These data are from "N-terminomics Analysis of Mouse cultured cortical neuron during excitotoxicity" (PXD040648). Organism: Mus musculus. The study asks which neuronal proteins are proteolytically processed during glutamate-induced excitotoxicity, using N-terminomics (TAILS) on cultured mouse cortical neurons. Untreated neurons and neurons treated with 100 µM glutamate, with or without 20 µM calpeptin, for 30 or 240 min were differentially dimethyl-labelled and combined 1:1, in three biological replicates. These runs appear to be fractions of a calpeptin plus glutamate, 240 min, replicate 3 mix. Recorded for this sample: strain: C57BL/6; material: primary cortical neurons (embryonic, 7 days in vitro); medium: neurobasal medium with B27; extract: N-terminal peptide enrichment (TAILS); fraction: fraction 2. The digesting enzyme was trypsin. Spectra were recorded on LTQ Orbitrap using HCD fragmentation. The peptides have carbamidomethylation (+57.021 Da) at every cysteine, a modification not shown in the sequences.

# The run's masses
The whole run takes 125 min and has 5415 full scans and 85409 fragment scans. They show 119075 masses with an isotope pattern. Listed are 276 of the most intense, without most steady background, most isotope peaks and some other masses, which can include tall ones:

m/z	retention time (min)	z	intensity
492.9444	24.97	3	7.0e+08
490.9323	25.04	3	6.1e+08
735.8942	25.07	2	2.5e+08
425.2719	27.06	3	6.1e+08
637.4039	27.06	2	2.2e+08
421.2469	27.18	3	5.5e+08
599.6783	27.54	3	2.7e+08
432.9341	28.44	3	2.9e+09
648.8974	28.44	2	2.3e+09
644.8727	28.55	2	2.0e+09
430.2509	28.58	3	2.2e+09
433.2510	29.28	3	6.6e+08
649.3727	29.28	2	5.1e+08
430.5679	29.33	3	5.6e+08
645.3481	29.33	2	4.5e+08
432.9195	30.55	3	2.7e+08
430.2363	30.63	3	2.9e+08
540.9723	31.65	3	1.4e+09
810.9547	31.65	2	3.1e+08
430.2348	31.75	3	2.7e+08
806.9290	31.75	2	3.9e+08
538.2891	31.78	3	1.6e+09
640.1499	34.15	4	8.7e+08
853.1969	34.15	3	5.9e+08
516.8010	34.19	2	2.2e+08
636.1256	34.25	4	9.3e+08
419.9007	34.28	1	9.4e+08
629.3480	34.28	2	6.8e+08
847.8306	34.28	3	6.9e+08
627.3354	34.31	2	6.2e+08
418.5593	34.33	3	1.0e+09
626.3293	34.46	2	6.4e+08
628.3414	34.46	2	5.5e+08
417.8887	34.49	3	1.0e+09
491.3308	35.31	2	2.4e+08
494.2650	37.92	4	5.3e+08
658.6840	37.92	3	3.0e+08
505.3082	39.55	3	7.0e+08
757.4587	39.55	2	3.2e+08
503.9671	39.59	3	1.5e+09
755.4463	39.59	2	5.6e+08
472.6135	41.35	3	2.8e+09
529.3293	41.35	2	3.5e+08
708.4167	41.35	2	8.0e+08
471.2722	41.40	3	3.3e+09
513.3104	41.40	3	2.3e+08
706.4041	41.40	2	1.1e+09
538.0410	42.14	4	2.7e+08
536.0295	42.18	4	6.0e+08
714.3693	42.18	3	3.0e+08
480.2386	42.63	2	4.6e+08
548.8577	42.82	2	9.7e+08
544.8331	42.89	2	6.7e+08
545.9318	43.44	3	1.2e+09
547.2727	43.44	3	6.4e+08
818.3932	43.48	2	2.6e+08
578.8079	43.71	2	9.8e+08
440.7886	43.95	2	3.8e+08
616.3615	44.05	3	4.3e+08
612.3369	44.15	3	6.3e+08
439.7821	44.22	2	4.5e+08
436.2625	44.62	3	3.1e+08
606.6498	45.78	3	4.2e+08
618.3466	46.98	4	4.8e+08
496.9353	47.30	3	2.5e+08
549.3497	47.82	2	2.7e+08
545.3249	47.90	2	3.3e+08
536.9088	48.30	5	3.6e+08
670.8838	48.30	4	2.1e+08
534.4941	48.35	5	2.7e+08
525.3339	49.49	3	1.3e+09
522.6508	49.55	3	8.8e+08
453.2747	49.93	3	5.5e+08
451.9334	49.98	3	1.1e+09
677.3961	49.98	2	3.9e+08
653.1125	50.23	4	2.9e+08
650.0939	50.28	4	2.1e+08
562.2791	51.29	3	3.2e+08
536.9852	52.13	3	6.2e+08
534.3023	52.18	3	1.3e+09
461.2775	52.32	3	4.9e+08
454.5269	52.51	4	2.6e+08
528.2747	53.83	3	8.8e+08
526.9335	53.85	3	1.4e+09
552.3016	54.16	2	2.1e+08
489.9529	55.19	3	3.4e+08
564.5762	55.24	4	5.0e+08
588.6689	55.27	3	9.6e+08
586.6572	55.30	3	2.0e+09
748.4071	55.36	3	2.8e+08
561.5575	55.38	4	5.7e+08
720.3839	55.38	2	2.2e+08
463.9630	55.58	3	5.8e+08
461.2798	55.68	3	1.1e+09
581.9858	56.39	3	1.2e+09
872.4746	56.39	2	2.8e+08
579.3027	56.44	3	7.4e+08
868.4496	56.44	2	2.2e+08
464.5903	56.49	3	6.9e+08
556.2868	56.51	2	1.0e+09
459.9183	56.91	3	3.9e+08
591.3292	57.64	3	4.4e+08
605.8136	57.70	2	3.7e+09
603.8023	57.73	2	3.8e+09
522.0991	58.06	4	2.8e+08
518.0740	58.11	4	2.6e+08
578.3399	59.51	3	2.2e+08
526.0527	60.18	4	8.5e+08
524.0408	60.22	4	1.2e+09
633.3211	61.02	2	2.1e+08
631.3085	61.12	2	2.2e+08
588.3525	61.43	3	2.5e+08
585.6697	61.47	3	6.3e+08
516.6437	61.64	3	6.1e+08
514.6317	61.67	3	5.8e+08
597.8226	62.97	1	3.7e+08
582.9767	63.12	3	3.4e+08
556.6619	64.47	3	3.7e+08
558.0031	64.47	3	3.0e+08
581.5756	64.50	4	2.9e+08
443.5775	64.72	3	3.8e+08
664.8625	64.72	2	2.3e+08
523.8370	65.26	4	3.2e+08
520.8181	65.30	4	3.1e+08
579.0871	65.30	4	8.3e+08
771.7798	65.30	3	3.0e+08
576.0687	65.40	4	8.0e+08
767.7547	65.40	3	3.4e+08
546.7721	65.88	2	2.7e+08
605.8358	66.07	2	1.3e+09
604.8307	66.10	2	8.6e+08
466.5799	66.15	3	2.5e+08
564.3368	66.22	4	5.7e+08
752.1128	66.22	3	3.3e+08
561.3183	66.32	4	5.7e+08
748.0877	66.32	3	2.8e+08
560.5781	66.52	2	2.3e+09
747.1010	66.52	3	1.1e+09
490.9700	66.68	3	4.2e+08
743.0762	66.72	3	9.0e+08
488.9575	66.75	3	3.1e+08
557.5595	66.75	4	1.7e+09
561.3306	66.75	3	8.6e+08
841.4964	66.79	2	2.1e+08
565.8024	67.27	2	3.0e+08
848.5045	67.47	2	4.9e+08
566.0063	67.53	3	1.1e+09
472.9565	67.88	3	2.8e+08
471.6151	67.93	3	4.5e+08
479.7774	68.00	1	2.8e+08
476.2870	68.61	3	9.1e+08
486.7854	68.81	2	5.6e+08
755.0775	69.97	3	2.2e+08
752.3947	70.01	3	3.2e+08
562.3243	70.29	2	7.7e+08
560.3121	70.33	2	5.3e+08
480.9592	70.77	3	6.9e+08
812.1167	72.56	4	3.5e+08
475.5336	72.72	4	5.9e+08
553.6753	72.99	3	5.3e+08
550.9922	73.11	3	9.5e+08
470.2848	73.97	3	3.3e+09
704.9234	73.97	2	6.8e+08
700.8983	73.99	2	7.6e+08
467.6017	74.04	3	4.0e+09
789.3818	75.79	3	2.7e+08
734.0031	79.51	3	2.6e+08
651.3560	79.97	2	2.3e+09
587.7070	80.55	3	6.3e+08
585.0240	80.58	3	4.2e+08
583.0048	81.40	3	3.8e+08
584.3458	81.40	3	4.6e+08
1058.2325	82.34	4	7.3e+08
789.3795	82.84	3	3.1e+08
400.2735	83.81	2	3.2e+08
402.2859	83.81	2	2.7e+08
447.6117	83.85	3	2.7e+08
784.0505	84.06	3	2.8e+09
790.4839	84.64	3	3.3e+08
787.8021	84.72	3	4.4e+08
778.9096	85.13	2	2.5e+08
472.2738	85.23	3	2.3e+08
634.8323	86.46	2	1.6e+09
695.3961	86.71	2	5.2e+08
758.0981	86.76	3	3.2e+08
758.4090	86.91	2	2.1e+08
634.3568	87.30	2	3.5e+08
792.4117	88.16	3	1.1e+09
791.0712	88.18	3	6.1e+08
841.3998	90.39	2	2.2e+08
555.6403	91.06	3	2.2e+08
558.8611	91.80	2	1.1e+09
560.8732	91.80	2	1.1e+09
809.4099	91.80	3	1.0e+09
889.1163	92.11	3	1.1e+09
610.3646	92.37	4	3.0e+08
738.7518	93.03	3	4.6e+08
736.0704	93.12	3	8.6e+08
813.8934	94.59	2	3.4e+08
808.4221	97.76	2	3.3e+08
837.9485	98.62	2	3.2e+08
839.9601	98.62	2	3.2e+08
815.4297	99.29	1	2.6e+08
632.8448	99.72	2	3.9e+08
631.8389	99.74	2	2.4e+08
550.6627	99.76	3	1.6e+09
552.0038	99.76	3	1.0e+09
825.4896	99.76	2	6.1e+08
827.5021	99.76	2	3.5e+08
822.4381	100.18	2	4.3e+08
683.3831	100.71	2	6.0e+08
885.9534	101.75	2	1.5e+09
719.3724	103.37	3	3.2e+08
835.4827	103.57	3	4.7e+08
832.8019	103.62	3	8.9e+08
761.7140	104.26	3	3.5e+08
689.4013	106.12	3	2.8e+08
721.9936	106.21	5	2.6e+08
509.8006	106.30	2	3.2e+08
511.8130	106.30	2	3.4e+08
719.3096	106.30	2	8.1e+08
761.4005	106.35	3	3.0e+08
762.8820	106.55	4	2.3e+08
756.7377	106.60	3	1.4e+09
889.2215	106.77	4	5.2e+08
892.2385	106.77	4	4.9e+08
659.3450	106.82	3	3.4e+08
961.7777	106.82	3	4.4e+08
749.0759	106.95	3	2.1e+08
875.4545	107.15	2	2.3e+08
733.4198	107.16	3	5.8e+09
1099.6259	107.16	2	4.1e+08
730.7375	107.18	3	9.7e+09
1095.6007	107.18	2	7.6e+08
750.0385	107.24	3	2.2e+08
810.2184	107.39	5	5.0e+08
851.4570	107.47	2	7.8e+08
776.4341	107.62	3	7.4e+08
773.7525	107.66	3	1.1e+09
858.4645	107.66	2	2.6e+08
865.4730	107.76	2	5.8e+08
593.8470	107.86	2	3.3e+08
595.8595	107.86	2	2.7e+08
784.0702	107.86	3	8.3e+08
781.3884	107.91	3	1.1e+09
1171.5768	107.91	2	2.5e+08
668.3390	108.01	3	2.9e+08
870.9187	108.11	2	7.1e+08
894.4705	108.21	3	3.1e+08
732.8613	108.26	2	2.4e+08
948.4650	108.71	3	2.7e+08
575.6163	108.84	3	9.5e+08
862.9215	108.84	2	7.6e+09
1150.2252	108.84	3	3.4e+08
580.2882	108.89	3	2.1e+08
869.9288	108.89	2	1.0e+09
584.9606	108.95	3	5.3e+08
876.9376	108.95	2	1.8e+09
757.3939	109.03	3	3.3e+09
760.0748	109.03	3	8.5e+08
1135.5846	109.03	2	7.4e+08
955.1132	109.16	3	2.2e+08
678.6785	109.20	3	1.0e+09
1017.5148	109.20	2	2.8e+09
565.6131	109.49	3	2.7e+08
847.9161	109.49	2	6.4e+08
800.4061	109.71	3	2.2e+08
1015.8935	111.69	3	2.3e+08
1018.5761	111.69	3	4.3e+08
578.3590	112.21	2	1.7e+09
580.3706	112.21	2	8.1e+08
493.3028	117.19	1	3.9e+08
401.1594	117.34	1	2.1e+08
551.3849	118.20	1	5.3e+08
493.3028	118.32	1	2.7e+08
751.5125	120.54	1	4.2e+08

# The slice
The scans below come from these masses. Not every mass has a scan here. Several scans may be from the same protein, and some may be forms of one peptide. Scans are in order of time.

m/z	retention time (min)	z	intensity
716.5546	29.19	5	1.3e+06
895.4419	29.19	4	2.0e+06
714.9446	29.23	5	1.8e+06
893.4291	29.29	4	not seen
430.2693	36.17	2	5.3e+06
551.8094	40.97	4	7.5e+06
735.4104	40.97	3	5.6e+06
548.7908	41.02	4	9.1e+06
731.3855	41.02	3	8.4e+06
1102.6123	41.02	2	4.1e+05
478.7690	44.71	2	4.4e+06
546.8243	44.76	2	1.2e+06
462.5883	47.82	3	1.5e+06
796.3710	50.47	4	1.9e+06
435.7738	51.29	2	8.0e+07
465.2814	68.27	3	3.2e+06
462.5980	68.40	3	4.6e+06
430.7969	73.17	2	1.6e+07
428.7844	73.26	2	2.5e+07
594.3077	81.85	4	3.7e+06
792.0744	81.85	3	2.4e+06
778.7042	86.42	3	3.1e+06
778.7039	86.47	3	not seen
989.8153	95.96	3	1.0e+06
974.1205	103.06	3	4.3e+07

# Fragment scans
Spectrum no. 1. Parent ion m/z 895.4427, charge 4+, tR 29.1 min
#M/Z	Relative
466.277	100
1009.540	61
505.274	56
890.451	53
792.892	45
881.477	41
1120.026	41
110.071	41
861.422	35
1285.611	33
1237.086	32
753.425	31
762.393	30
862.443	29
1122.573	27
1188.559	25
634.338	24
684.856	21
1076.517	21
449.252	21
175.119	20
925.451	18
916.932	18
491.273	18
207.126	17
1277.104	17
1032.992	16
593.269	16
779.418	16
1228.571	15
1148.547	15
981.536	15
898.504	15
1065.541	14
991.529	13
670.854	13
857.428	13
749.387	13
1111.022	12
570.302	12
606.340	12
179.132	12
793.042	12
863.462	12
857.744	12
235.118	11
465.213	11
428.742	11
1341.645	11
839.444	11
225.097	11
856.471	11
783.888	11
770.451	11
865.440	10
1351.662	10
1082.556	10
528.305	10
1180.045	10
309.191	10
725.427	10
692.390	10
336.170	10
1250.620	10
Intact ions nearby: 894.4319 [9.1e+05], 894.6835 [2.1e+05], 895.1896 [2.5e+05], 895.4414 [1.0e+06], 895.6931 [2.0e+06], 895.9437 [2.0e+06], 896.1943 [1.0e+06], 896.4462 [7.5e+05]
Assignment: (+32.06)-SSEEQK(+32.06)QQPPHSSSQQHSETQGPEFSRPPPR
P(correct): 90%
Alternative assignments: none in contention
From: Ubiquinone biosynthesis protein COQ9, mitochondrial (Coq9, Q8K1Z0)
Fragment assignments: 110.071 immonium H | 175.119 y1 | 179.132 a2 | 207.126 b2 | 225.097 int. HS | 235.118 int. PH | 336.170 b3 | 428.742 y7(2+) | 449.252 y4-NH3 | 465.213 b4 | 466.277 y4 | 505.274 b8(2+) | 570.302 y10(2+) | 593.269 b5 | 634.338 y11(2+) | 670.854 b11(2+) | 684.856 y12(2+) | 692.390 y6-NH3 | 725.427 a6 | 753.425 b6 | 783.888 y14-H2O(2+) | 792.892 y14(2+) | 839.444 y7-NH3 | 856.471 y7 | 861.422 y15(2+) | 863.462 b7-H2O | 865.440 b15(2+) | 881.477 b7 | 916.932 y16-NH3(2+) | 925.451 y16(2+) | 991.529 b8-H2O | 1009.540 b8 | 1032.992 y18(2+) | 1065.541 y9-NH3 | 1076.517 y19(2+) | 1111.022 y20-H2O(2+) | 1120.026 y20(2+) | 1122.573 y10-NH3 | 1180.045 y21-NH3(2+) | 1188.559 y21(2+) | 1228.571 y22-NH3(2+) | 1237.086 y22(2+) | 1250.620 y11-NH3 | 1277.104 y23-NH3(2+) | 1285.611 y23(2+) | 1351.662 y12-NH3

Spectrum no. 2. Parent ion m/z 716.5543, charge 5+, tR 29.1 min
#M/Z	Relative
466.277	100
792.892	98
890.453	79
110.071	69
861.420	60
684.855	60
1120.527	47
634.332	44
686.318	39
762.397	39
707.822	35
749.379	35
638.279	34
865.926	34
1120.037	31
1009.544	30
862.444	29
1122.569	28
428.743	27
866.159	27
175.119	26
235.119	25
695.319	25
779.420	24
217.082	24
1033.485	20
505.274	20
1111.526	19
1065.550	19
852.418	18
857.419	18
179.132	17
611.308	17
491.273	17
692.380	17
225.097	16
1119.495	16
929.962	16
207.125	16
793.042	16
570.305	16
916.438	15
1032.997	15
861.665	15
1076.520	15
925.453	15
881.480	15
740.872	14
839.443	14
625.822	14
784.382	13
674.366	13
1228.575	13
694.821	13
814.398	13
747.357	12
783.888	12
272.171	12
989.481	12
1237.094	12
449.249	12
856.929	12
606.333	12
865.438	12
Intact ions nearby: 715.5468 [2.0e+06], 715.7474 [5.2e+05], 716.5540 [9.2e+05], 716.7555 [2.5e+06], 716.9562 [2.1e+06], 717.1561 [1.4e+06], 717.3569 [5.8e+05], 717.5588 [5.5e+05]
The same neutral mass as scan 1, in a different charge state and at about the same time. The peaks in common include that scan's y12(2+), y14(2+), y15(2+), y16(2+), y18(2+), y19(2+), y20(2+) and y22(2+).
Assignment: (+32.06)-SSEEQK(+32.06)QQPPHSSSQQHSETQGPEFSRPPPR
P(correct): 90%
Alternative assignments: none in contention
From: Ubiquinone biosynthesis protein COQ9, mitochondrial (Coq9, Q8K1Z0)
Fragment assignments: 110.071 immonium H | 175.119 y1 | 179.132 a2 | 207.125 b2 | 217.082 int. SE | 225.097 int. HS | 235.119 int. PH | 272.171 y2 | 428.743 y7(2+) | 449.249 y4-NH3 | 466.277 y4 | 505.274 b8(2+) | 570.305 y10(2+) | 625.822 y11-NH3(2+) | 634.332 y11(2+) | 684.855 y12(2+) | 692.380 y6-NH3 | 740.872 y13-NH3(2+) | 749.379 y13(2+) | 783.888 y14-H2O(2+) | 784.382 y14-NH3(2+) | 792.892 y14(2+) | 839.443 y7-NH3 | 852.418 y15-H2O(2+) | 856.929 b15-NH3(2+) | 857.419 y23(3+) | 861.420 y15(2+) | 865.438 b15(2+) | 881.480 b7 | 916.438 y16-H2O(2+) | 925.453 y16(2+) | 989.481 y17(2+) | 1009.544 b8 | 1032.997 y18(2+) | 1065.550 y9-NH3 | 1076.520 y19(2+) | 1111.526 y20-NH3(2+) | 1120.037 y20(2+) | 1122.569 y10-NH3 | 1228.575 y22-NH3(2+) | 1237.094 y22(2+)

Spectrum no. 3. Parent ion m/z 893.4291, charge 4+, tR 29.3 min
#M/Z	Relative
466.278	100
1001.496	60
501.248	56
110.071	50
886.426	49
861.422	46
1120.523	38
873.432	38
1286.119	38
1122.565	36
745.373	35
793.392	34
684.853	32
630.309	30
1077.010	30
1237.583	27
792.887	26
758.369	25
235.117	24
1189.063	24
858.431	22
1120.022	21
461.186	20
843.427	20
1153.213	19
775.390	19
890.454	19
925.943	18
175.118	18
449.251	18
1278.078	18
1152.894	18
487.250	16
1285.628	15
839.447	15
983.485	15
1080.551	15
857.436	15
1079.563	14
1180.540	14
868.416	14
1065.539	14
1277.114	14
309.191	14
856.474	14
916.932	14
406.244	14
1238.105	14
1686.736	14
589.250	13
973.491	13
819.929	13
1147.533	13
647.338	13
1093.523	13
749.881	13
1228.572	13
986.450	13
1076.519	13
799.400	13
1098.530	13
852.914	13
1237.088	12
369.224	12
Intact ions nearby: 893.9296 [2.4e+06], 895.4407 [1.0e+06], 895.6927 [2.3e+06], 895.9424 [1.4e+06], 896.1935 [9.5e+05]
Against scan 2, this peptide measures about 8.05 Da lighter. Shared peaks include that scan's y1, y4, y12(2+), y14(2+), y19(2+), y20(2+) and y22(2+). Shifted by that mass, divided by the ion's charge: that scan's b7 to 873.432, b8 to 1001.496, b8(2+) to 501.248, b15(2+) to 861.422.
Assignment: (+28.03)-SSEEQK(+28.03)QQPPHSSSQQHSETQGPEFSRPPPR
P(correct): 90%
Alternative assignments: none in contention
From: Ubiquinone biosynthesis protein COQ9, mitochondrial (Coq9, Q8K1Z0)
Fragment assignments: 110.071 immonium H | 175.118 y1 | 235.117 int. PH | 369.224 y3 | 449.251 y4-NH3 | 461.186 b4 | 466.278 y4 | 501.248 b8(2+) | 589.250 b5 | 684.853 y12(2+) | 745.373 b6 | 792.887 y14(2+) | 793.392 y14(2+) isotope | 839.447 y7-NH3 | 852.914 y15-NH3(2+) | 856.474 y7 | 861.422 b15(2+) | 873.432 b7 | 916.932 b16-NH3(2+) | 973.491 a8 | 983.485 b8-H2O | 1001.496 b8 | 1065.539 y9-NH3 | 1076.519 y19(2+) | 1080.551 b9-H2O | 1098.530 b9 | 1120.022 y20(2+) | 1120.523 y20(2+) isotope | 1122.565 y10-NH3 | 1228.572 y22-NH3(2+) | 1237.088 y22(2+) | 1237.583 y22(2+) isotope | 1277.114 y23-NH3(2+) | 1285.628 y23(2+) | 1286.119 y23(2+) isotope

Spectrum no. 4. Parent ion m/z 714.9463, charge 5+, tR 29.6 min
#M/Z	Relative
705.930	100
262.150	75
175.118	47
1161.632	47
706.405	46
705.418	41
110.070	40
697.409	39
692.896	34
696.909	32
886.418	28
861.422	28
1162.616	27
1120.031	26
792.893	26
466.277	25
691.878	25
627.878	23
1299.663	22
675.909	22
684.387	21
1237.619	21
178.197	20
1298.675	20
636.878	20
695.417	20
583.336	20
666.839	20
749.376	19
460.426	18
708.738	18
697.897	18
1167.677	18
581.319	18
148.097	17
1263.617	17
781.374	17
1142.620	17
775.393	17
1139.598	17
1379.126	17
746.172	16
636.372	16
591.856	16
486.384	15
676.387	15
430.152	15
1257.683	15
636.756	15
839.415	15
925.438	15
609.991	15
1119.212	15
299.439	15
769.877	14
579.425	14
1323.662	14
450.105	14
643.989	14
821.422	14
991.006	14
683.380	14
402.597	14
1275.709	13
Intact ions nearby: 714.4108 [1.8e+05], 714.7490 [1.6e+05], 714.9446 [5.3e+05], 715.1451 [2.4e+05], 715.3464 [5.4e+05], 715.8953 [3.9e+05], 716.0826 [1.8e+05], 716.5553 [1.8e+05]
Assignment: (+28.03)-SSEEQK(+28.03)QQPPHSSSQQHSETQGPEFSRPPPR
P(correct): 40%
Alternative assignments: none in contention
From: Ubiquinone biosynthesis protein COQ9, mitochondrial (Coq9, Q8K1Z0), if the peptide is right
Fragment assignments: 110.070 immonium H | 175.118 y1 | 466.277 y4 | 666.839 b11(2+) | 749.376 y13(2+) | 792.893 y14(2+) | 925.438 b16(2+) | 1120.031 y20(2+) | 1139.598 y10

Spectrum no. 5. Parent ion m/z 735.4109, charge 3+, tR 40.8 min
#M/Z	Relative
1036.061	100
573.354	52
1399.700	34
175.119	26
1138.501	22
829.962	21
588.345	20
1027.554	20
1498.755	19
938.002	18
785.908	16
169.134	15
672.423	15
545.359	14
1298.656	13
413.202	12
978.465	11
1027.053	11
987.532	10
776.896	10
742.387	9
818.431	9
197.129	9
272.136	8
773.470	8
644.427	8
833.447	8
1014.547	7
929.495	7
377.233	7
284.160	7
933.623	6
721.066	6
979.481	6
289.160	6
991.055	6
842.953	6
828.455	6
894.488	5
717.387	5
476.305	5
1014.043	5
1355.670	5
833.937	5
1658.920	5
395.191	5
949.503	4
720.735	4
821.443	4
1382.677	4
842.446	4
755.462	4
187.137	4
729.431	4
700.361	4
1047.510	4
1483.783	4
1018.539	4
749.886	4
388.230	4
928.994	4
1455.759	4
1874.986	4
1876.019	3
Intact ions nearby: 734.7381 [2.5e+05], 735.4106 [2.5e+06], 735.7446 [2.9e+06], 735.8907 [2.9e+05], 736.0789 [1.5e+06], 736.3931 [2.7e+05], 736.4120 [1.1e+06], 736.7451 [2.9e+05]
Assignment: (+32.06)-TPVSEK(+32.06)VTK(+32.06)CCTESLVNR
P(correct): 90%
Alternative assignments: none in contention
From: Albumin (ALB, P02769, Bos taurus), a common contaminant
Fragment assignments: 169.134 int. PV-CO | 175.119 y1 | 197.129 int. PV | 272.136 y2-NH3 | 284.160 int. PVS | 289.160 y2 | 377.233 int. SEK(+32.06) | 388.230 y3 | 413.202 int. PVSE | 476.305 int. VSEK(+32.06) | 573.354 int. PVSEK(+32.06) | 588.345 y5 | 672.423 int. PVSEK(+32.06)V | 700.361 y11(2+) | 717.387 y6 | 749.886 y12(2+) | 818.431 y7 | 821.443 y13-NH3(2+) | 829.962 y13(2+) | 894.488 y14(2+) | 928.994 y15-H2O(2+) | 929.495 y15-NH3(2+) | 938.002 y15(2+) | 978.465 y8 | 987.532 y16(2+) | 1027.053 y17-H2O(2+) | 1027.554 y17-NH3(2+) | 1036.061 y17(2+) | 1138.501 y9 | 1298.656 y10 | 1382.677 y11-NH3 | 1399.700 y11 | 1498.755 y12 | 1658.920 y13 | 1874.986 y15

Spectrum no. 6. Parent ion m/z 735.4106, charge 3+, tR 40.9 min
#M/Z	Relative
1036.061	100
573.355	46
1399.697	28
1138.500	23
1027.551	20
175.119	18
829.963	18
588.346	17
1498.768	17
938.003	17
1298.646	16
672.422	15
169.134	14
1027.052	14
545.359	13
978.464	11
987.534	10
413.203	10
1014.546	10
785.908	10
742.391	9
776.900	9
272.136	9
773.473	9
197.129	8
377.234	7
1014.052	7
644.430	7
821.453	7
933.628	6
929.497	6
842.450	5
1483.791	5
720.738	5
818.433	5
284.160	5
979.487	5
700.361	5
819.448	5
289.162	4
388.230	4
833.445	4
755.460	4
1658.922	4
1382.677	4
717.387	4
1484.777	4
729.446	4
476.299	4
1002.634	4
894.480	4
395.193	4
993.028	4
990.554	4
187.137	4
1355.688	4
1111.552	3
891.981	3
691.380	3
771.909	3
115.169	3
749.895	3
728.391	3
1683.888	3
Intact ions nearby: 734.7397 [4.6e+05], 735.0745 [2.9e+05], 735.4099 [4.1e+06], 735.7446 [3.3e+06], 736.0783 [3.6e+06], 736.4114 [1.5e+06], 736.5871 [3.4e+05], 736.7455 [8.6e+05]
Same precursor as scan 5 and at about the same time. Shared peaks include scan 5's y11, y12, y13, y13(2+), y14(2+), y15(2+), y16(2+) and y17(2+).
Assignment: (+32.06)-TPVSEK(+32.06)VTK(+32.06)CCTESLVNR
P(correct): 90%
Alternative assignments: none in contention
From: Albumin (ALB, P02769, Bos taurus), a common contaminant
Fragment assignments: 169.134 int. PV-CO | 175.119 y1 | 197.129 int. PV | 272.136 y2-NH3 | 284.160 int. PVS | 289.162 y2 | 377.234 int. SEK(+32.06) | 388.230 y3 | 413.203 int. PVSE | 476.299 int. VSEK(+32.06) | 573.355 int. PVSEK(+32.06) | 588.346 y5 | 672.422 int. PVSEK(+32.06)V | 717.387 y6 | 818.433 y7 | 821.453 y13-NH3(2+) | 829.963 y13(2+) | 894.480 y14(2+) | 938.003 y15(2+) | 978.464 y8 | 987.534 y16(2+) | 1027.052 y17-H2O(2+) | 1027.551 y17-NH3(2+) | 1036.061 y17(2+) | 1138.500 y9 | 1298.646 y10 | 1382.677 y11-NH3 | 1399.697 y11 | 1498.768 y12 | 1658.922 y13

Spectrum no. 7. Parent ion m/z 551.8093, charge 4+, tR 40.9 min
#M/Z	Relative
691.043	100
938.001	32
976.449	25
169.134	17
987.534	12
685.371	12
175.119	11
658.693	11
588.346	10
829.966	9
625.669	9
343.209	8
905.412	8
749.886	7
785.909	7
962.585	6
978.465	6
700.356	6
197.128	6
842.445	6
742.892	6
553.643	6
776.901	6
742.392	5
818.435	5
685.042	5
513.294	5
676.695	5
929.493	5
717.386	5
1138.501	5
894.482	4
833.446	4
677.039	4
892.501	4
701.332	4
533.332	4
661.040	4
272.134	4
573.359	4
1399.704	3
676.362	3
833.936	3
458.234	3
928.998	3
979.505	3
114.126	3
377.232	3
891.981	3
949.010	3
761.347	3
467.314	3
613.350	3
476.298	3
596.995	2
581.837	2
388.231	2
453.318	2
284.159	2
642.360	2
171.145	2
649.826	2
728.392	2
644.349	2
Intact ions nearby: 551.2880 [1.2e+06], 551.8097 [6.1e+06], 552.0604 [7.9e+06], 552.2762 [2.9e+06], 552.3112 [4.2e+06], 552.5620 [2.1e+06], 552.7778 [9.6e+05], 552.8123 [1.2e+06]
The same neutral mass as scan 6, in a different charge state and at about the same time. The peaks in common include that scan's y7, y8, y9, y11, y13(2+), y14(2+), y15(2+) and y16(2+).
Assignment: (+32.06)-TPVSEK(+32.06)VTK(+32.06)CCTESLVNR
P(correct): 90%
Alternative assignments: none in contention
From: Albumin (ALB, P02769, Bos taurus), a common contaminant
Fragment assignments: 169.134 int. PV-CO | 175.119 y1 | 197.128 int. PV | 272.134 y2-NH3 | 284.159 int. PVS | 377.232 int. SEK(+32.06) | 388.231 y3 | 476.298 int. VSEK(+32.06) | 553.643 y13(3+) | 573.359 int. PVSEK(+32.06) | 588.346 y5 | 625.669 y15(3+) | 649.826 y10(2+) | 658.693 y16(3+) | 691.043 y17(3+) | 700.356 y11(2+) | 717.386 y6 | 749.886 y12(2+) | 818.435 y7 | 829.966 y13(2+) | 894.482 y14(2+) | 928.998 y15-H2O(2+) | 929.493 y15-NH3(2+) | 938.001 y15(2+) | 978.465 y8 | 987.534 y16(2+) | 1138.501 y9 | 1399.704 y11

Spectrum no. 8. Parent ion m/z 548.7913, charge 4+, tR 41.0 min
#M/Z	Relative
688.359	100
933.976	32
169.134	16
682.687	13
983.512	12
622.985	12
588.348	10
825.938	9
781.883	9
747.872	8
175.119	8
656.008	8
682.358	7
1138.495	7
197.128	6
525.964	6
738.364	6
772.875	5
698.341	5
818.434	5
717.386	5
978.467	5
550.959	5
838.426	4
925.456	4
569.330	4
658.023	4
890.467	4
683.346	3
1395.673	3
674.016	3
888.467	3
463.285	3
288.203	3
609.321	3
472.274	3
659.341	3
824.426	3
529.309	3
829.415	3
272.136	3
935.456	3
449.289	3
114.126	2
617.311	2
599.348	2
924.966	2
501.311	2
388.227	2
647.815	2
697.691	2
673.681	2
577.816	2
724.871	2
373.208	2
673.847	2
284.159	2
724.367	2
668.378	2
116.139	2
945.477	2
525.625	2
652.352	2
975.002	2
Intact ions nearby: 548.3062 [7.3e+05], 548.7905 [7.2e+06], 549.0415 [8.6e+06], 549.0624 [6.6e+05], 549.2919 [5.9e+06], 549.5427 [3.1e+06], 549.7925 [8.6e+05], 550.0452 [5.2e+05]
Compared with scan 7, this peptide measures about 12.07 Da lighter. Recurring here: that scan's y1, y3, y5, y6, y7, y8 and y9.
Assignment: (+28.03)-TPVSEK(+28.03)VTK(+28.03)CCTESLVNR
P(correct): 90%
Alternative assignments: none in contention
From: Albumin (ALB, P02769, Bos taurus), a common contaminant
Fragment assignments: 169.134 int. PV-CO | 175.119 y1 | 197.128 int. PV | 272.136 y2-NH3 | 284.159 int. PVS | 373.208 int. SEK(+28.03) | 388.227 y3 | 472.274 int. VSEK(+28.03) | 501.311 y4 | 550.959 y13(3+) | 569.330 int. PVSEK(+28.03) | 588.348 y5 | 622.985 y15(3+) | 647.815 y10(2+) | 656.008 y16(3+) | 688.359 y17(3+) | 698.341 y11(2+) | 717.386 y6 | 747.872 y12(2+) | 818.434 y7 | 825.938 y13(2+) | 890.467 y14(2+) | 924.966 y15-H2O(2+) | 925.456 y15-NH3(2+) | 933.976 y15(2+) | 975.002 y16-NH3(2+) | 978.467 y8 | 983.512 y16(2+) | 1138.495 y9 | 1395.673 y11

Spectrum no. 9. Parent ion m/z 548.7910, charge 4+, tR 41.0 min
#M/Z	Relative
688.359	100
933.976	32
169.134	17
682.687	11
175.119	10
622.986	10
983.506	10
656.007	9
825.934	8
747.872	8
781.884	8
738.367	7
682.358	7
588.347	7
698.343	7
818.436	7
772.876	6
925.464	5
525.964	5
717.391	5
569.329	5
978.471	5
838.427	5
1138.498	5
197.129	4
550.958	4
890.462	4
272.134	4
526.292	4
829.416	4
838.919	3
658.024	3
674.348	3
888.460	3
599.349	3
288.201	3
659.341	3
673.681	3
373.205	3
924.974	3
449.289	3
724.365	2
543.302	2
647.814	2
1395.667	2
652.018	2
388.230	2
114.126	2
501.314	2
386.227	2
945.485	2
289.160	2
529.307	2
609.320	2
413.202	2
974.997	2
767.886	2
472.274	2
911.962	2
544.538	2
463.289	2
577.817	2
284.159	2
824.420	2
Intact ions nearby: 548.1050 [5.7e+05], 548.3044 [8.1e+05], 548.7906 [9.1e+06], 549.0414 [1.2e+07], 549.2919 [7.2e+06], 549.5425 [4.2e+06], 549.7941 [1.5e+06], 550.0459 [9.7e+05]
Same precursor as scan 8 and at about the same time. The peaks in common include scan 8's y13(2+), y13(3+), y14(2+), y15(2+), y15(3+), y16(2+), y16(3+) and y17(3+).
Assignment: (+28.03)-TPVSEK(+28.03)VTK(+28.03)CCTESLVNR
P(correct): 90%
Alternative assignments: none in contention
From: Albumin (ALB, P02769, Bos taurus), a common contaminant
Fragment assignments: 169.134 int. PV-CO | 175.119 y1 | 197.129 int. PV | 272.134 y2-NH3 | 284.159 int. PVS | 289.160 y2 | 388.230 y3 | 413.202 int. PVSE | 472.274 int. VSEK(+28.03) | 501.314 y4 | 544.538 prec-NH3(4+) | 550.958 y13(3+) | 569.329 int. PVSEK(+28.03) | 588.347 y5 | 622.986 y15(3+) | 647.814 y10(2+) | 656.007 y16(3+) | 688.359 y17(3+) | 698.343 y11(2+) | 717.391 y6 | 747.872 y12(2+) | 818.436 y7 | 825.934 y13(2+) | 890.462 y14(2+) | 924.974 y15-H2O(2+) | 925.464 y15-NH3(2+) | 933.976 y15(2+) | 974.997 y16-NH3(2+) | 978.471 y8 | 983.506 y16(2+) | 1138.498 y9 | 1395.667 y11

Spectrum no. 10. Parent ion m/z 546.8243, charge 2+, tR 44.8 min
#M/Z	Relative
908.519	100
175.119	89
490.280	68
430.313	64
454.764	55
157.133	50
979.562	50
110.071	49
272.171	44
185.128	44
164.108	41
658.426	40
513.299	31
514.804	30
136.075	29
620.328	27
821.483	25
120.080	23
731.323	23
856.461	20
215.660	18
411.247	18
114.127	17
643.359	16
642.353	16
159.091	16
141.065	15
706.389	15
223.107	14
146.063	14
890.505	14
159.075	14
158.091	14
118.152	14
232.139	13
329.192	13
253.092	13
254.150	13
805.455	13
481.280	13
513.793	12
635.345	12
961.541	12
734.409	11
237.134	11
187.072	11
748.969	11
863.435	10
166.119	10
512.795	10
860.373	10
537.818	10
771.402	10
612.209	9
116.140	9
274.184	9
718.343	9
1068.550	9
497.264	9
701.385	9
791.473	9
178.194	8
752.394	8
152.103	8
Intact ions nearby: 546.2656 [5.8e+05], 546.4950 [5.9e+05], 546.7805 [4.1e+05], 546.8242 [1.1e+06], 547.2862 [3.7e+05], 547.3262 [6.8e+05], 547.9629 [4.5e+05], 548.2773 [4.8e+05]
Assignment: LASYLDK(+28.03)VR
P(correct): 90%
Alternative assignments: none in contention
From: Keratin, type I cytoskeletal 10 (KRT10, P13645, Homo sapiens) (or a close relative), a common contaminant
Fragment assignments: 136.075 immonium Y | 141.065 int. AS-H2O | 157.133 a2 | 158.091 y1-NH3 | 159.075 int. AS | 175.119 y1 | 185.128 b2 | 254.150 b3-H2O | 274.184 y2 | 411.247 y6(2+) | 430.313 y3 | 454.764 y7(2+) | 481.280 y8-H2O(2+) | 490.280 y8(2+) | 537.818 prec-H2O(2+) | 658.426 y5 | 821.483 y6 | 890.505 y7-H2O | 908.519 y7 | 961.541 y8-H2O | 979.562 y8

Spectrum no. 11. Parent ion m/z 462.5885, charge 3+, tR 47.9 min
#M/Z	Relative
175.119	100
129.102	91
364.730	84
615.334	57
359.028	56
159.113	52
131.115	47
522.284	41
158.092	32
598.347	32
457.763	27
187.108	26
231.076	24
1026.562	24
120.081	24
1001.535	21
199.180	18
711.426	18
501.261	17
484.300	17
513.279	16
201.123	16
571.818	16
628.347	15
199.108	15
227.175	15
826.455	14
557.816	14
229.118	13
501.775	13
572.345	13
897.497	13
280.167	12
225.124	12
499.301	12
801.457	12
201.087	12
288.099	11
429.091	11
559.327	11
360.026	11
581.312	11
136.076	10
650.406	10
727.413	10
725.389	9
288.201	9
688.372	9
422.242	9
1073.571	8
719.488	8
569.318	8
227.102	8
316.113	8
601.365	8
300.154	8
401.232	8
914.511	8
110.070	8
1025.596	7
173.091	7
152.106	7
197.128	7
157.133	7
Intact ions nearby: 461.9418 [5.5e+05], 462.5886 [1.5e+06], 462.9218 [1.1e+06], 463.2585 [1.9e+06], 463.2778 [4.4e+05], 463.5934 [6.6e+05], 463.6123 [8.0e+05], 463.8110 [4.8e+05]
Assignment: (+28.03)-QSVEADINGLRR
P(correct): 90%
Alternative assignments: none in contention
From: Keratin, type I cytoskeletal 10 (KRT10, P13645, Homo sapiens) (or a close relative), a common contaminant
Fragment assignments: 129.102 a1 | 158.092 y1-NH3 | 159.113 int. SV-CO | 173.091 int. EA-CO | 175.119 y1 | 187.108 int. SV | 201.087 int. EA | 201.123 int. VE-CO | 227.102 b2-NH3 | 229.118 int. VE | 300.154 int. VEA | 316.113 int. EAD | 364.730 y6(2+) | 422.242 y7(2+) | 457.763 y8(2+) | 484.300 y4-NH3 | 513.279 y9-H2O(2+) | 522.284 y9(2+) | 571.818 y10(2+) | 598.347 y5-NH3 | 615.334 y11(2+) | 711.426 y6-NH3 | 826.455 y7-NH3 | 897.497 y8-NH3 | 914.511 y8

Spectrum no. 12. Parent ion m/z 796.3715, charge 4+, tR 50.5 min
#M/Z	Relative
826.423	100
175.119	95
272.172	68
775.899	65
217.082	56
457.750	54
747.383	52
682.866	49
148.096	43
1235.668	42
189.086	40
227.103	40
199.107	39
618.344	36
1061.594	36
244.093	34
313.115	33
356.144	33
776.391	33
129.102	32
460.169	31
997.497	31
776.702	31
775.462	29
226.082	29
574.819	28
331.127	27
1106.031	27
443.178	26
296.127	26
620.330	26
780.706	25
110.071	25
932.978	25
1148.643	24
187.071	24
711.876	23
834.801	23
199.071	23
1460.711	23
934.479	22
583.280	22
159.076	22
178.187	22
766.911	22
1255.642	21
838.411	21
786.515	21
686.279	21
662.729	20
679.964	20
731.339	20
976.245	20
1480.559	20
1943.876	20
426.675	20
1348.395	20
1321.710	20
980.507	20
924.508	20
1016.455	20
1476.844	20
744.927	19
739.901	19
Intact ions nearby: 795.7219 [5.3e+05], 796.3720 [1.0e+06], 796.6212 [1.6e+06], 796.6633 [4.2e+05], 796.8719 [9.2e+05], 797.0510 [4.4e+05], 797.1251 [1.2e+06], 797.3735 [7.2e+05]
Assignment: SENESLSPEESENVTGEESSGSMAK(+28.03)VK(+28.03)ER
P(correct): 85%
Alternative assignments: none in contention
From: Actin-histidine N-methyltransferase (Setd3, Q91WC0)
Fragment assignments: 159.076 int. TG | 175.119 y1 | 187.071 int. GE | 189.086 a2 | 199.071 b2-H2O | 199.107 int. PE-CO | 217.082 b2 | 226.082 int. EN-H2O | 227.103 int. PE | 244.093 int. EN | 313.115 b3-H2O | 331.127 b3 | 356.144 int. PEE | 443.178 int. SPEE | 460.169 b4 | 574.819 y10(2+) | 618.344 y11(2+) | 682.866 y12(2+) | 747.383 y13(2+) | 775.899 y14(2+) | 786.515 y6 | 826.423 y15(2+) | 932.978 y17(2+) | 997.497 y18(2+) | 1148.643 y10 | 1235.668 y11

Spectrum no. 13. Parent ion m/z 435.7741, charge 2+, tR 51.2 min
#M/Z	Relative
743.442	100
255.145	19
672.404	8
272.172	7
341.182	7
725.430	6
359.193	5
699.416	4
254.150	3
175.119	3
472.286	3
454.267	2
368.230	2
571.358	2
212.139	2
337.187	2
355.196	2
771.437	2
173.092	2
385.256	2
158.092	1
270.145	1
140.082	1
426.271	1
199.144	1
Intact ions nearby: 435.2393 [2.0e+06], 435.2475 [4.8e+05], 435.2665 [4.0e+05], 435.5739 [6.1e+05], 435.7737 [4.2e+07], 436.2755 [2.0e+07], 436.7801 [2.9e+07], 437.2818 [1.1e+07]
Assignment: (+28.03)-VATVSLPR
P(correct): 90%
Alternative assignments: none in contention
From: Trypsin (P00761, Sus scrofa), a common contaminant
Fragment assignments: 158.092 y1-NH3 | 173.092 int. AT | 175.119 y1 | 199.144 b2 | 255.145 y2-NH3 | 272.172 y2 | 359.193 int. ATVS | 368.230 y3-NH3 | 385.256 y3 | 472.286 y4 | 571.358 y5 | 672.404 y6 | 725.430 y7-H2O | 743.442 y7

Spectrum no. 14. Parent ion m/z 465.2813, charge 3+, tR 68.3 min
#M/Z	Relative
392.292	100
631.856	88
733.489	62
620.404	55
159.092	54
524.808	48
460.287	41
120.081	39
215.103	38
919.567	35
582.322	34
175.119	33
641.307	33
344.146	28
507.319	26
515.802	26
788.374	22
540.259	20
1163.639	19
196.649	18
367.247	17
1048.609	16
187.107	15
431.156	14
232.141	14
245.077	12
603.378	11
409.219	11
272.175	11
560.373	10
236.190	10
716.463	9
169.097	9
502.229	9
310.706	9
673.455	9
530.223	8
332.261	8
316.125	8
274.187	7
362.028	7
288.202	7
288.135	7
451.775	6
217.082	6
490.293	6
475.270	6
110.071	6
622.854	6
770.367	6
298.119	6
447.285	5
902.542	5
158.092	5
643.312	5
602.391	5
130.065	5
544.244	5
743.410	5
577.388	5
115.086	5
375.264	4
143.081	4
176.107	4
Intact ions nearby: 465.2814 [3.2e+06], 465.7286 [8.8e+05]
Assignment: (+32.06)-VVDEWLLDK(+32.06)GR
P(correct): 90%
Alternative assignments: none in contention
From: Neurexin-1 (Nrxn1, Q9CS84) (or a close relative)
Fragment assignments: 158.092 y1-NH3 | 159.092 immonium W | 175.119 y1 | 187.107 int. VD-CO | 196.649 y3(2+) | 215.103 int. VD | 217.082 int. DE-CO | 232.141 y2 | 245.077 int. DE | 310.706 y5(2+) | 344.146 int. VDE | 367.247 y6(2+) | 375.264 y3-NH3 | 392.292 y3 | 431.156 int. DEW | 451.775 y7-NH3(2+) | 460.287 y7(2+) | 475.270 b4 | 490.293 y4-NH3 | 507.319 y4 | 515.802 y8-H2O(2+) | 524.808 y8(2+) | 530.223 int. VDEW | 544.244 int. DEWL | 582.322 y9(2+) | 602.391 y5-H2O | 603.378 y5-NH3 | 620.404 y5 | 622.854 y10-H2O(2+) | 631.856 y10(2+) | 716.463 y6-NH3 | 733.489 y6 | 902.542 y7-NH3 | 919.567 y7 | 1048.609 y8 | 1163.639 y9

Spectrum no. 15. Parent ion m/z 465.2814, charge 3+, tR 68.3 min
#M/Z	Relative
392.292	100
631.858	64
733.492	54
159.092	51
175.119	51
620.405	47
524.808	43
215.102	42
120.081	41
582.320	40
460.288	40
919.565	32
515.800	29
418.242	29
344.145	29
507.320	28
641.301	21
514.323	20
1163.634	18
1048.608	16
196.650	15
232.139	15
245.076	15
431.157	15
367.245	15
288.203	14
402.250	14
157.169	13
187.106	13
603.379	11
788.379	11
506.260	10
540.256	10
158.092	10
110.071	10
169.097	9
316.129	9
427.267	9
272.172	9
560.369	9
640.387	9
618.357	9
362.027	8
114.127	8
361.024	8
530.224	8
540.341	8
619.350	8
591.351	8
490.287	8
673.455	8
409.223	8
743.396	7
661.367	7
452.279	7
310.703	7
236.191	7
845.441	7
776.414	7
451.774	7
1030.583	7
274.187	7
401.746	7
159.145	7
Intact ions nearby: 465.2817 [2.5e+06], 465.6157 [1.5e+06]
The same precursor as scan 14 and at about the same time. Recurring here: scan 14's y6(2+), y7, y7(2+), y8, y8(2+), y9, y9(2+) and y10(2+).
Assignment: (+32.06)-VVDEWLLDK(+32.06)GR
P(correct): 90%
Alternative assignments: none in contention
From: Neurexin-1 (Nrxn1, Q9CS84) (or a close relative)
Fragment assignments: 158.092 y1-NH3 | 159.092 immonium W | 175.119 y1 | 187.106 int. VD-CO | 196.650 y3(2+) | 215.102 int. VD | 232.139 y2 | 245.076 int. DE | 310.703 y5(2+) | 316.129 int. EW | 344.145 int. VDE | 367.245 y6(2+) | 392.292 y3 | 431.157 int. DEW | 451.774 y7-NH3(2+) | 452.279 y7-NH3(2+) isotope | 460.288 y7(2+) | 490.287 y4-NH3 | 507.320 y4 | 515.800 y8-H2O(2+) | 524.808 y8(2+) | 530.224 int. VDEW | 582.320 y9(2+) | 603.379 y5-NH3 | 620.405 y5 | 631.858 y10(2+) | 733.492 y6 | 919.565 y7 | 1048.608 y8 | 1163.634 y9

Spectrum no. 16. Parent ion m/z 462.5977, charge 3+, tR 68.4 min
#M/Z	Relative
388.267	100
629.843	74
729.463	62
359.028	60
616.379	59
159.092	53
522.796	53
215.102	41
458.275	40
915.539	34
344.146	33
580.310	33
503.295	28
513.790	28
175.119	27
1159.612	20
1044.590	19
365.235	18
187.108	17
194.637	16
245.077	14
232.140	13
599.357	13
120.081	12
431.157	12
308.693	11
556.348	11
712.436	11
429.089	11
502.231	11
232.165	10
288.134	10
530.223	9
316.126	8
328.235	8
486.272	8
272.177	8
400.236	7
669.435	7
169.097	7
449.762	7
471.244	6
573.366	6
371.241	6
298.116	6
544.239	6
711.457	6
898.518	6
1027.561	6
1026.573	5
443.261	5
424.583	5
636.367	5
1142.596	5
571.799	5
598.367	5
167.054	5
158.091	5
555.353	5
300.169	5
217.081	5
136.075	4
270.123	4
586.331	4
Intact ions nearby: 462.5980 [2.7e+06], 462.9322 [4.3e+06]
Assignment: (+28.03)-VVDEWLLDK(+28.03)GR
P(correct): 90%
Alternative assignments: none in contention
From: Neurexin-1 (Nrxn1, Q9CS84) (or a close relative)
Fragment assignments: 158.091 y1-NH3 | 159.092 immonium W | 175.119 y1 | 187.108 int. VD-CO | 194.637 y3(2+) | 215.102 int. VD | 217.081 int. DE-CO | 232.140 y2 | 245.077 int. DE | 272.177 int. WL-CO | 300.169 int. WL | 308.693 y5(2+) | 344.146 int. VDE | 365.235 y6(2+) | 371.241 y3-NH3 | 388.267 y3 | 431.157 int. DEW | 449.762 y7-NH3(2+) | 458.275 y7(2+) | 471.244 b4 | 486.272 y4-NH3 | 503.295 y4 | 513.790 y8-H2O(2+) | 522.796 y8(2+) | 530.223 int. VDEW | 544.239 int. DEWL | 571.799 y9-NH3(2+) | 580.310 y9(2+) | 598.367 y5-H2O | 599.357 y5-NH3 | 616.379 y5 | 629.843 y10(2+) | 711.457 y6-H2O | 712.436 y6-NH3 | 729.463 y6 | 898.518 y7-NH3 | 915.539 y7 | 1026.573 y8-H2O | 1027.561 y8-NH3 | 1044.590 y8 | 1159.612 y9

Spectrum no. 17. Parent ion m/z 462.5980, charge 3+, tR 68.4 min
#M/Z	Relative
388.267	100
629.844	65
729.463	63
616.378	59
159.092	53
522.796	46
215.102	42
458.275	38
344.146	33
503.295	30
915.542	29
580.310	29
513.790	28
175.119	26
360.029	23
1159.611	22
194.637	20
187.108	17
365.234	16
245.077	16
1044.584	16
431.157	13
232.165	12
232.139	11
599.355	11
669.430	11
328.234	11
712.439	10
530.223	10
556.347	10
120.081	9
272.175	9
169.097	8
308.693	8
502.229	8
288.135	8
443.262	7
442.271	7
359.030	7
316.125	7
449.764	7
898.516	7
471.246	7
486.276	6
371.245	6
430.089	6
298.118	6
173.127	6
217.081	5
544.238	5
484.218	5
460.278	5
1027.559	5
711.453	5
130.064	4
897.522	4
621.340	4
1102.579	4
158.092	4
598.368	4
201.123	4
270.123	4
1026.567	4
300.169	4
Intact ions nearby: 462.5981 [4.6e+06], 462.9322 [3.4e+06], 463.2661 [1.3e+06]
Same precursor as scan 16 and at about the same time. The peaks in common include that scan's y6(2+), y7, y7(2+), y8, y8(2+), y9, y9(2+) and y10(2+).
Assignment: (+28.03)-VVDEWLLDK(+28.03)GR
P(correct): 90%
Alternative assignments: none in contention
From: Neurexin-1 (Nrxn1, Q9CS84) (or a close relative)
Fragment assignments: 158.092 y1-NH3 | 159.092 immonium W | 175.119 y1 | 187.108 int. VD-CO | 194.637 y3(2+) | 215.102 int. VD | 217.081 int. DE-CO | 232.139 y2 | 245.077 int. DE | 272.175 int. WL-CO | 300.169 int. WL | 308.693 y5(2+) | 344.146 int. VDE | 365.234 y6(2+) | 388.267 y3 | 431.157 int. DEW | 449.764 y7-NH3(2+) | 458.275 y7(2+) | 471.246 b4 | 503.295 y4 | 513.790 y8-H2O(2+) | 522.796 y8(2+) | 530.223 int. VDEW | 544.238 int. DEWL | 580.310 y9(2+) | 598.368 y5-H2O | 599.355 y5-NH3 | 616.378 y5 | 629.844 y10(2+) | 711.453 y6-H2O | 712.439 y6-NH3 | 729.463 y6 | 898.516 y7-NH3 | 915.542 y7 | 1026.567 y8-H2O | 1027.559 y8-NH3 | 1044.584 y8 | 1159.611 y9

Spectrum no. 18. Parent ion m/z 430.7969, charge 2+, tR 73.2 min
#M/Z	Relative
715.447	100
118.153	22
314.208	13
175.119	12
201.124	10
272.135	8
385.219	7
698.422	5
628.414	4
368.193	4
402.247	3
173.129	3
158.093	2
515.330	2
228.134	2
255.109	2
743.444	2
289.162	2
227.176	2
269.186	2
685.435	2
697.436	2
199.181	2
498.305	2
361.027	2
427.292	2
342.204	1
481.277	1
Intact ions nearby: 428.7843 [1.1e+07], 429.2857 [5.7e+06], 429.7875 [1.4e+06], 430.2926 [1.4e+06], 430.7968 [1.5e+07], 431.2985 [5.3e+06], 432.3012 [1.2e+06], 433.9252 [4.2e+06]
Assignment: (+32.06)-LSLILNR
P(correct): 90%
Alternative assignments: none in contention
From: Albumin (ALB, P02769, Bos taurus), a common contaminant
Fragment assignments: 118.153 a1 | 158.093 y1-NH3 | 173.129 int. SL-CO | 175.119 y1 | 199.181 int. LI-CO | 201.124 int. SL | 227.176 int. LI | 228.134 int. LN | 272.135 y2-NH3 | 289.162 y2 | 314.208 int. SLI | 385.219 y3-NH3 | 402.247 y3 | 427.292 int. SLIL | 498.305 y4-NH3 | 515.330 y4 | 628.414 y5 | 697.436 y6-H2O | 698.422 y6-NH3 | 715.447 y6

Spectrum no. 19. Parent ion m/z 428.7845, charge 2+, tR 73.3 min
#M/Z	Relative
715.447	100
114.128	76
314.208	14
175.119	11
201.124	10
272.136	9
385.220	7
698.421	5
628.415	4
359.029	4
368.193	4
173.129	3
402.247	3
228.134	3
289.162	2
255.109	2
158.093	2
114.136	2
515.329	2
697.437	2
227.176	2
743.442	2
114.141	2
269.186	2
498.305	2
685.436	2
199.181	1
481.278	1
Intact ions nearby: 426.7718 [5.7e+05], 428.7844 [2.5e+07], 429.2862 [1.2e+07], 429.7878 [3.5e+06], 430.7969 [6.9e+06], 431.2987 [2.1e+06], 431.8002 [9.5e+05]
Relative to scan 18, the neutral mass is about 4.02 Da lighter. Recurring here: that scan's y1, y2, y3, y4, y5 and y6.
Assignment: (+28.03)-LSLILNR
P(correct): 90%
Alternative assignments: none in contention
From: Albumin (ALB, P02769, Bos taurus), a common contaminant
Fragment assignments: 114.128 a1 | 158.093 y1-NH3 | 173.129 int. SL-CO | 175.119 y1 | 199.181 int. LI-CO | 201.124 int. SL | 227.176 int. LI | 228.134 int. LN | 272.136 y2-NH3 | 289.162 y2 | 314.208 int. SLI | 385.220 y3-NH3 | 402.247 y3 | 498.305 y4-NH3 | 515.329 y4 | 628.415 y5 | 697.437 y6-H2O | 698.421 y6-NH3 | 715.447 y6

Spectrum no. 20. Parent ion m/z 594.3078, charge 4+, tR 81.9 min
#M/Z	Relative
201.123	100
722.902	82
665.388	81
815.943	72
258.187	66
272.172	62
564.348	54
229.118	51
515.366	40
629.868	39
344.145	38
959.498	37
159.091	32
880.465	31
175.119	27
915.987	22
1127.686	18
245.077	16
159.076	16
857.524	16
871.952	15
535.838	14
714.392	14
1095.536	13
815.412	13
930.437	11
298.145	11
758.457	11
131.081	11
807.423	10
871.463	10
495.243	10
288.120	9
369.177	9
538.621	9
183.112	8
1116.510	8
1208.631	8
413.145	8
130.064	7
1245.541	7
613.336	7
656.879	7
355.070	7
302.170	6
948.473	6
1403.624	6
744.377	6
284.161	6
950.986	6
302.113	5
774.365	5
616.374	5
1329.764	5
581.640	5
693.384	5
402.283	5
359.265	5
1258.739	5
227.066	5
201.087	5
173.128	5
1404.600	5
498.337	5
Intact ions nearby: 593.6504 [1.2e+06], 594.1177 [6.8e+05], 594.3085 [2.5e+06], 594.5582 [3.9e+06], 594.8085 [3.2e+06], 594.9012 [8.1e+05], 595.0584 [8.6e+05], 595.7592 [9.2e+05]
Assignment: VEDLSAEWDAMGGK(+28.03)VQDIK(+28.03)AR
P(correct): 90%
Alternative assignments: none in contention
From: Fibronectin type III and SPRY domain-containing protein 1 (Fsd1, Q7TPM6)
Fragment assignments: 131.081 int. SA-CO | 159.076 int. SA | 159.091 immonium W | 175.119 y1 | 201.087 int. AE | 201.123 a2 | 227.066 int. ED-H2O | 229.118 b2 | 245.077 int. ED | 258.187 y4(2+) | 288.120 int. SAE | 302.113 int. WD | 344.145 b3 | 402.283 y3 | 498.337 y4-NH3 | 515.366 y4 | 535.838 y9(2+) | 564.348 y10(2+) | 629.868 y11(2+) | 656.879 y12-NH3(2+) | 665.388 y12(2+) | 714.392 y13-NH3(2+) | 722.902 y13(2+) | 758.457 y6 | 807.423 y14-NH3(2+) | 815.943 y14(2+) | 857.524 y7 | 871.463 y15-H2O(2+) | 871.952 y15-NH3(2+) | 880.465 y15(2+) | 915.987 y16(2+) | 950.986 y17-NH3(2+) | 959.498 y17(2+) | 1127.686 y10 | 1258.739 y11 | 1329.764 y12

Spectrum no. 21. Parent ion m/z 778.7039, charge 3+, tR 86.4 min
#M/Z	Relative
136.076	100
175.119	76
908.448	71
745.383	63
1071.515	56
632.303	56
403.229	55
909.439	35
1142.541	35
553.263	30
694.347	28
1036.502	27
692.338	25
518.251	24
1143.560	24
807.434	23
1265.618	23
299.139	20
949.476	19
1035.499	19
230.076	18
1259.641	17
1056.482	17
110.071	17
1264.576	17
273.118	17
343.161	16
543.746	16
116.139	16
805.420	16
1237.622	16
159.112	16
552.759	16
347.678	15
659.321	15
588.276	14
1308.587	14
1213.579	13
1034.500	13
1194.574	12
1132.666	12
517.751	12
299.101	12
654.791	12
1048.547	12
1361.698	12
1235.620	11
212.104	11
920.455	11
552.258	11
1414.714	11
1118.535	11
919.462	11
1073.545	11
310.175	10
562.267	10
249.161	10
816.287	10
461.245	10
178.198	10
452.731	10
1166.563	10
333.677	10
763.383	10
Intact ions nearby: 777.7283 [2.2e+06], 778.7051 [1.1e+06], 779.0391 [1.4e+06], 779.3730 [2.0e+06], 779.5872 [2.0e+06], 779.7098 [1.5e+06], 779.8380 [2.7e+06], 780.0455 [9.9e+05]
Assignment: (+28.03)-SREYQLNDSAAYYLNDLDR
P(correct): 90%
Alternative assignments: none in contention
From: Guanine nucleotide-binding protein G(i) subunit alpha-1 (Gnai1, B2RSH2)
Fragment assignments: 136.076 immonium Y | 175.119 y1 | 230.076 int. ND | 273.118 y2-NH3 | 343.161 int. LND | 403.229 y3 | 517.751 b8(2+) | 518.251 y4 | 552.258 b9-H2O(2+) | 552.759 b9-NH3(2+) | 588.276 b10-NH3(2+) | 632.303 y5 | 692.338 b5 | 745.383 y6 | 805.420 b6 | 908.448 y7 | 919.462 b7 | 1034.500 b8 | 1071.515 y8 | 1142.541 y9 | 1213.579 y10

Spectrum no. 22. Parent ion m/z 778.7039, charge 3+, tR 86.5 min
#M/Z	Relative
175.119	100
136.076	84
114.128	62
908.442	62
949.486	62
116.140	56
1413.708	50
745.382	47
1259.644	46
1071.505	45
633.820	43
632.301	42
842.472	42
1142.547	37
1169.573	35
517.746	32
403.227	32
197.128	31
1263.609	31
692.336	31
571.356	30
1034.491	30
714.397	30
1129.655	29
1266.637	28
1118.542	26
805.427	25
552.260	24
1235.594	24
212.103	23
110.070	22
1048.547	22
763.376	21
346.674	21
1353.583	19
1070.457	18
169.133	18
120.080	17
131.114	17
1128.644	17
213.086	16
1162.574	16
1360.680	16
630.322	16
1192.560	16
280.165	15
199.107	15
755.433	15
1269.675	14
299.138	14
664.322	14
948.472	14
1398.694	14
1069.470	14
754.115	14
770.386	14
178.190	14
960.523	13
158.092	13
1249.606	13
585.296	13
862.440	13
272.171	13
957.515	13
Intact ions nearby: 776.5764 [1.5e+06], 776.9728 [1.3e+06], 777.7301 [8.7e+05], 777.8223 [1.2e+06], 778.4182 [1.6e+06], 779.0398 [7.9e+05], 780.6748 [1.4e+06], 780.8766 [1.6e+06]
The same precursor as scan 21 and at about the same time. Recurring here: scan 21's b8(2+), y1, y3, y5, y6, y7, y8 and y9.
Assignment: (+28.03)-SREYQLNDSAAYYLNDLDR
P(correct): 90%
Alternative assignments: none in contention
From: Guanine nucleotide-binding protein G(i) subunit alpha-1 (Gnai1, B2RSH2)
Fragment assignments: 136.076 immonium Y | 158.092 y1-NH3 | 175.119 y1 | 272.171 b2 | 346.674 b5(2+) | 403.227 y3 | 517.746 b8(2+) | 552.260 b9-H2O(2+) | 632.301 y5 | 692.336 b5 | 745.382 y6 | 805.427 b6 | 908.442 y7 | 1034.491 b8 | 1071.505 y8 | 1142.547 y9 | 1192.560 b10 | 1235.594 a11 | 1263.609 b11

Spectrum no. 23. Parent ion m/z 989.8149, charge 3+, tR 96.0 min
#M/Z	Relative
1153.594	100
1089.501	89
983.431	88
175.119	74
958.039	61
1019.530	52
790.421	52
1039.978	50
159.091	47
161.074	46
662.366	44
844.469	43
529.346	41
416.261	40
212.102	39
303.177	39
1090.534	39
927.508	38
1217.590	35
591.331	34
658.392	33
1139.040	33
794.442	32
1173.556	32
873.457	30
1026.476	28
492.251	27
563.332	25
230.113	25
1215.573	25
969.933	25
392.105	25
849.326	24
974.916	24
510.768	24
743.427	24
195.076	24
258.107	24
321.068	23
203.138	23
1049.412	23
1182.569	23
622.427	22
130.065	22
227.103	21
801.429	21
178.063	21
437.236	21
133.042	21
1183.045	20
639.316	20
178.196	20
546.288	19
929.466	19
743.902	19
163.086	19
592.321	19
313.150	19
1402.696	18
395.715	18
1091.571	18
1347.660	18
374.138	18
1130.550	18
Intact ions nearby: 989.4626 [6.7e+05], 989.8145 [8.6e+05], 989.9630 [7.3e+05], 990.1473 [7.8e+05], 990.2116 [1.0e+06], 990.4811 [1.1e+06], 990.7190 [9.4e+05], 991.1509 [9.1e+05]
Assignment: CCAADDK(+28.03)EACFAVEGPK(+28.03)LVVSTQTALA
P(correct): 35%
Alternative assignments: none in contention
From: Albumin (ALB, P02769, Bos taurus), a common contaminant, if the peptide is right
Fragment assignments: 133.042 a1 | 203.138 y2 | 258.107 int. AAD | 321.068 b2 | 392.105 b3 | 790.421 y8 | 849.326 b7 | 974.916 b17-NH3(2+) | 983.431 b17(2+) | 1039.978 b18(2+) | 1049.412 b9 | 1089.501 b19(2+) | 1139.040 b20(2+) | 1173.556 b21-H2O(2+) | 1182.569 b21(2+)

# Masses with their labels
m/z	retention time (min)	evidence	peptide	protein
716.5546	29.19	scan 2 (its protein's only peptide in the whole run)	(+32.06)-SSEEQK(+32.06)QQPPHSSSQQHSETQGPEFSRPPPR	Coq9 (rests on one peptide)
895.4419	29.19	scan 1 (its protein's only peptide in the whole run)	(+32.06)-SSEEQK(+32.06)QQPPHSSSQQHSETQGPEFSRPPPR	Coq9 (rests on one peptide)
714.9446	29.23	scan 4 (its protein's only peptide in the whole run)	(+28.03)-SSEEQK(+28.03)QQPPHSSSQQHSETQGPEFSRPPPR (only a guess)	Coq9, if the peptide is right (rests on one peptide)
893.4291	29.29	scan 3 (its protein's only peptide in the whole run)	(+28.03)-SSEEQK(+28.03)QQPPHSSSQQHSETQGPEFSRPPPR	Coq9 (rests on one peptide)
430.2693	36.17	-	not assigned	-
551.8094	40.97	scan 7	(+32.06)-TPVSEK(+32.06)VTK(+32.06)CCTESLVNR	ALB of Bos taurus, a contaminant
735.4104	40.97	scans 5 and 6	(+32.06)-TPVSEK(+32.06)VTK(+32.06)CCTESLVNR	ALB of Bos taurus, a contaminant
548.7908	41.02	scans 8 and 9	(+28.03)-TPVSEK(+28.03)VTK(+28.03)CCTESLVNR	ALB of Bos taurus, a contaminant
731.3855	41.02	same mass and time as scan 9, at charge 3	(+28.03)-TPVSEK(+28.03)VTK(+28.03)CCTESLVNR	ALB of Bos taurus, a contaminant
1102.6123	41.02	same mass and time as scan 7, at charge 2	(+32.06)-TPVSEK(+32.06)VTK(+32.06)CCTESLVNR	ALB of Bos taurus, a contaminant
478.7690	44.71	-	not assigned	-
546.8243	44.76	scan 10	LASYLDK(+28.03)VR	KRT10 of Homo sapiens (or a close relative), a contaminant
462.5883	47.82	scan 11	(+28.03)-QSVEADINGLRR	KRT10 of Homo sapiens (or a close relative), a contaminant
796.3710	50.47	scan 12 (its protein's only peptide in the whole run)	SENESLSPEESENVTGEESSGSMAK(+28.03)VK(+28.03)ER	Setd3 (rests on one peptide)
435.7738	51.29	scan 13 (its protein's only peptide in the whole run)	(+28.03)-VATVSLPR	Trypsin (P00761) of Sus scrofa, a contaminant (rests on one peptide)
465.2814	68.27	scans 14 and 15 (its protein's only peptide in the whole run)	(+32.06)-VVDEWLLDK(+32.06)GR	Nrxn1 (or a close relative) (rests on one peptide)
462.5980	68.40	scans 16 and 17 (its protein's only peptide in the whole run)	(+28.03)-VVDEWLLDK(+28.03)GR	Nrxn1 (or a close relative) (rests on one peptide)
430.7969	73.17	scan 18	(+32.06)-LSLILNR	ALB of Bos taurus, a contaminant
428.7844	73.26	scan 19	(+28.03)-LSLILNR	ALB of Bos taurus, a contaminant
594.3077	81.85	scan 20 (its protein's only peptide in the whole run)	VEDLSAEWDAMGGK(+28.03)VQDIK(+28.03)AR	Fsd1 (rests on one peptide)
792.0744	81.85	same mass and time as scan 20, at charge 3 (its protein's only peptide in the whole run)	VEDLSAEWDAMGGK(+28.03)VQDIK(+28.03)AR	Fsd1 (rests on one peptide)
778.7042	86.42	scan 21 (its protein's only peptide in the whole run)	(+28.03)-SREYQLNDSAAYYLNDLDR	Gnai1 (rests on one peptide)
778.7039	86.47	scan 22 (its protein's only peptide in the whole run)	(+28.03)-SREYQLNDSAAYYLNDLDR	Gnai1 (rests on one peptide)
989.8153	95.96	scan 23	CCAADDK(+28.03)EACFAVEGPK(+28.03)LVVSTQTALA (only a guess)	ALB of Bos taurus, a contaminant, if the peptide is right
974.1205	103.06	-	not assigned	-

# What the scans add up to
- Scans 5, 6, 7, 8, 9, 18 and 19: 2 peptides of Albumin (ALB, P02769, Bos taurus), a common contaminant. These scans cover residues 476-482 and 490-507 of its 607 residues. Scan 23 may belong here too.
- Scans 10 and 11: 2 peptides of Keratin, type I cytoskeletal 10 (KRT10, P13645, Homo sapiens), a common contaminant. These scans cover residues 157-165 and 246-257 of its 584 residues. Each could also come from a close relative.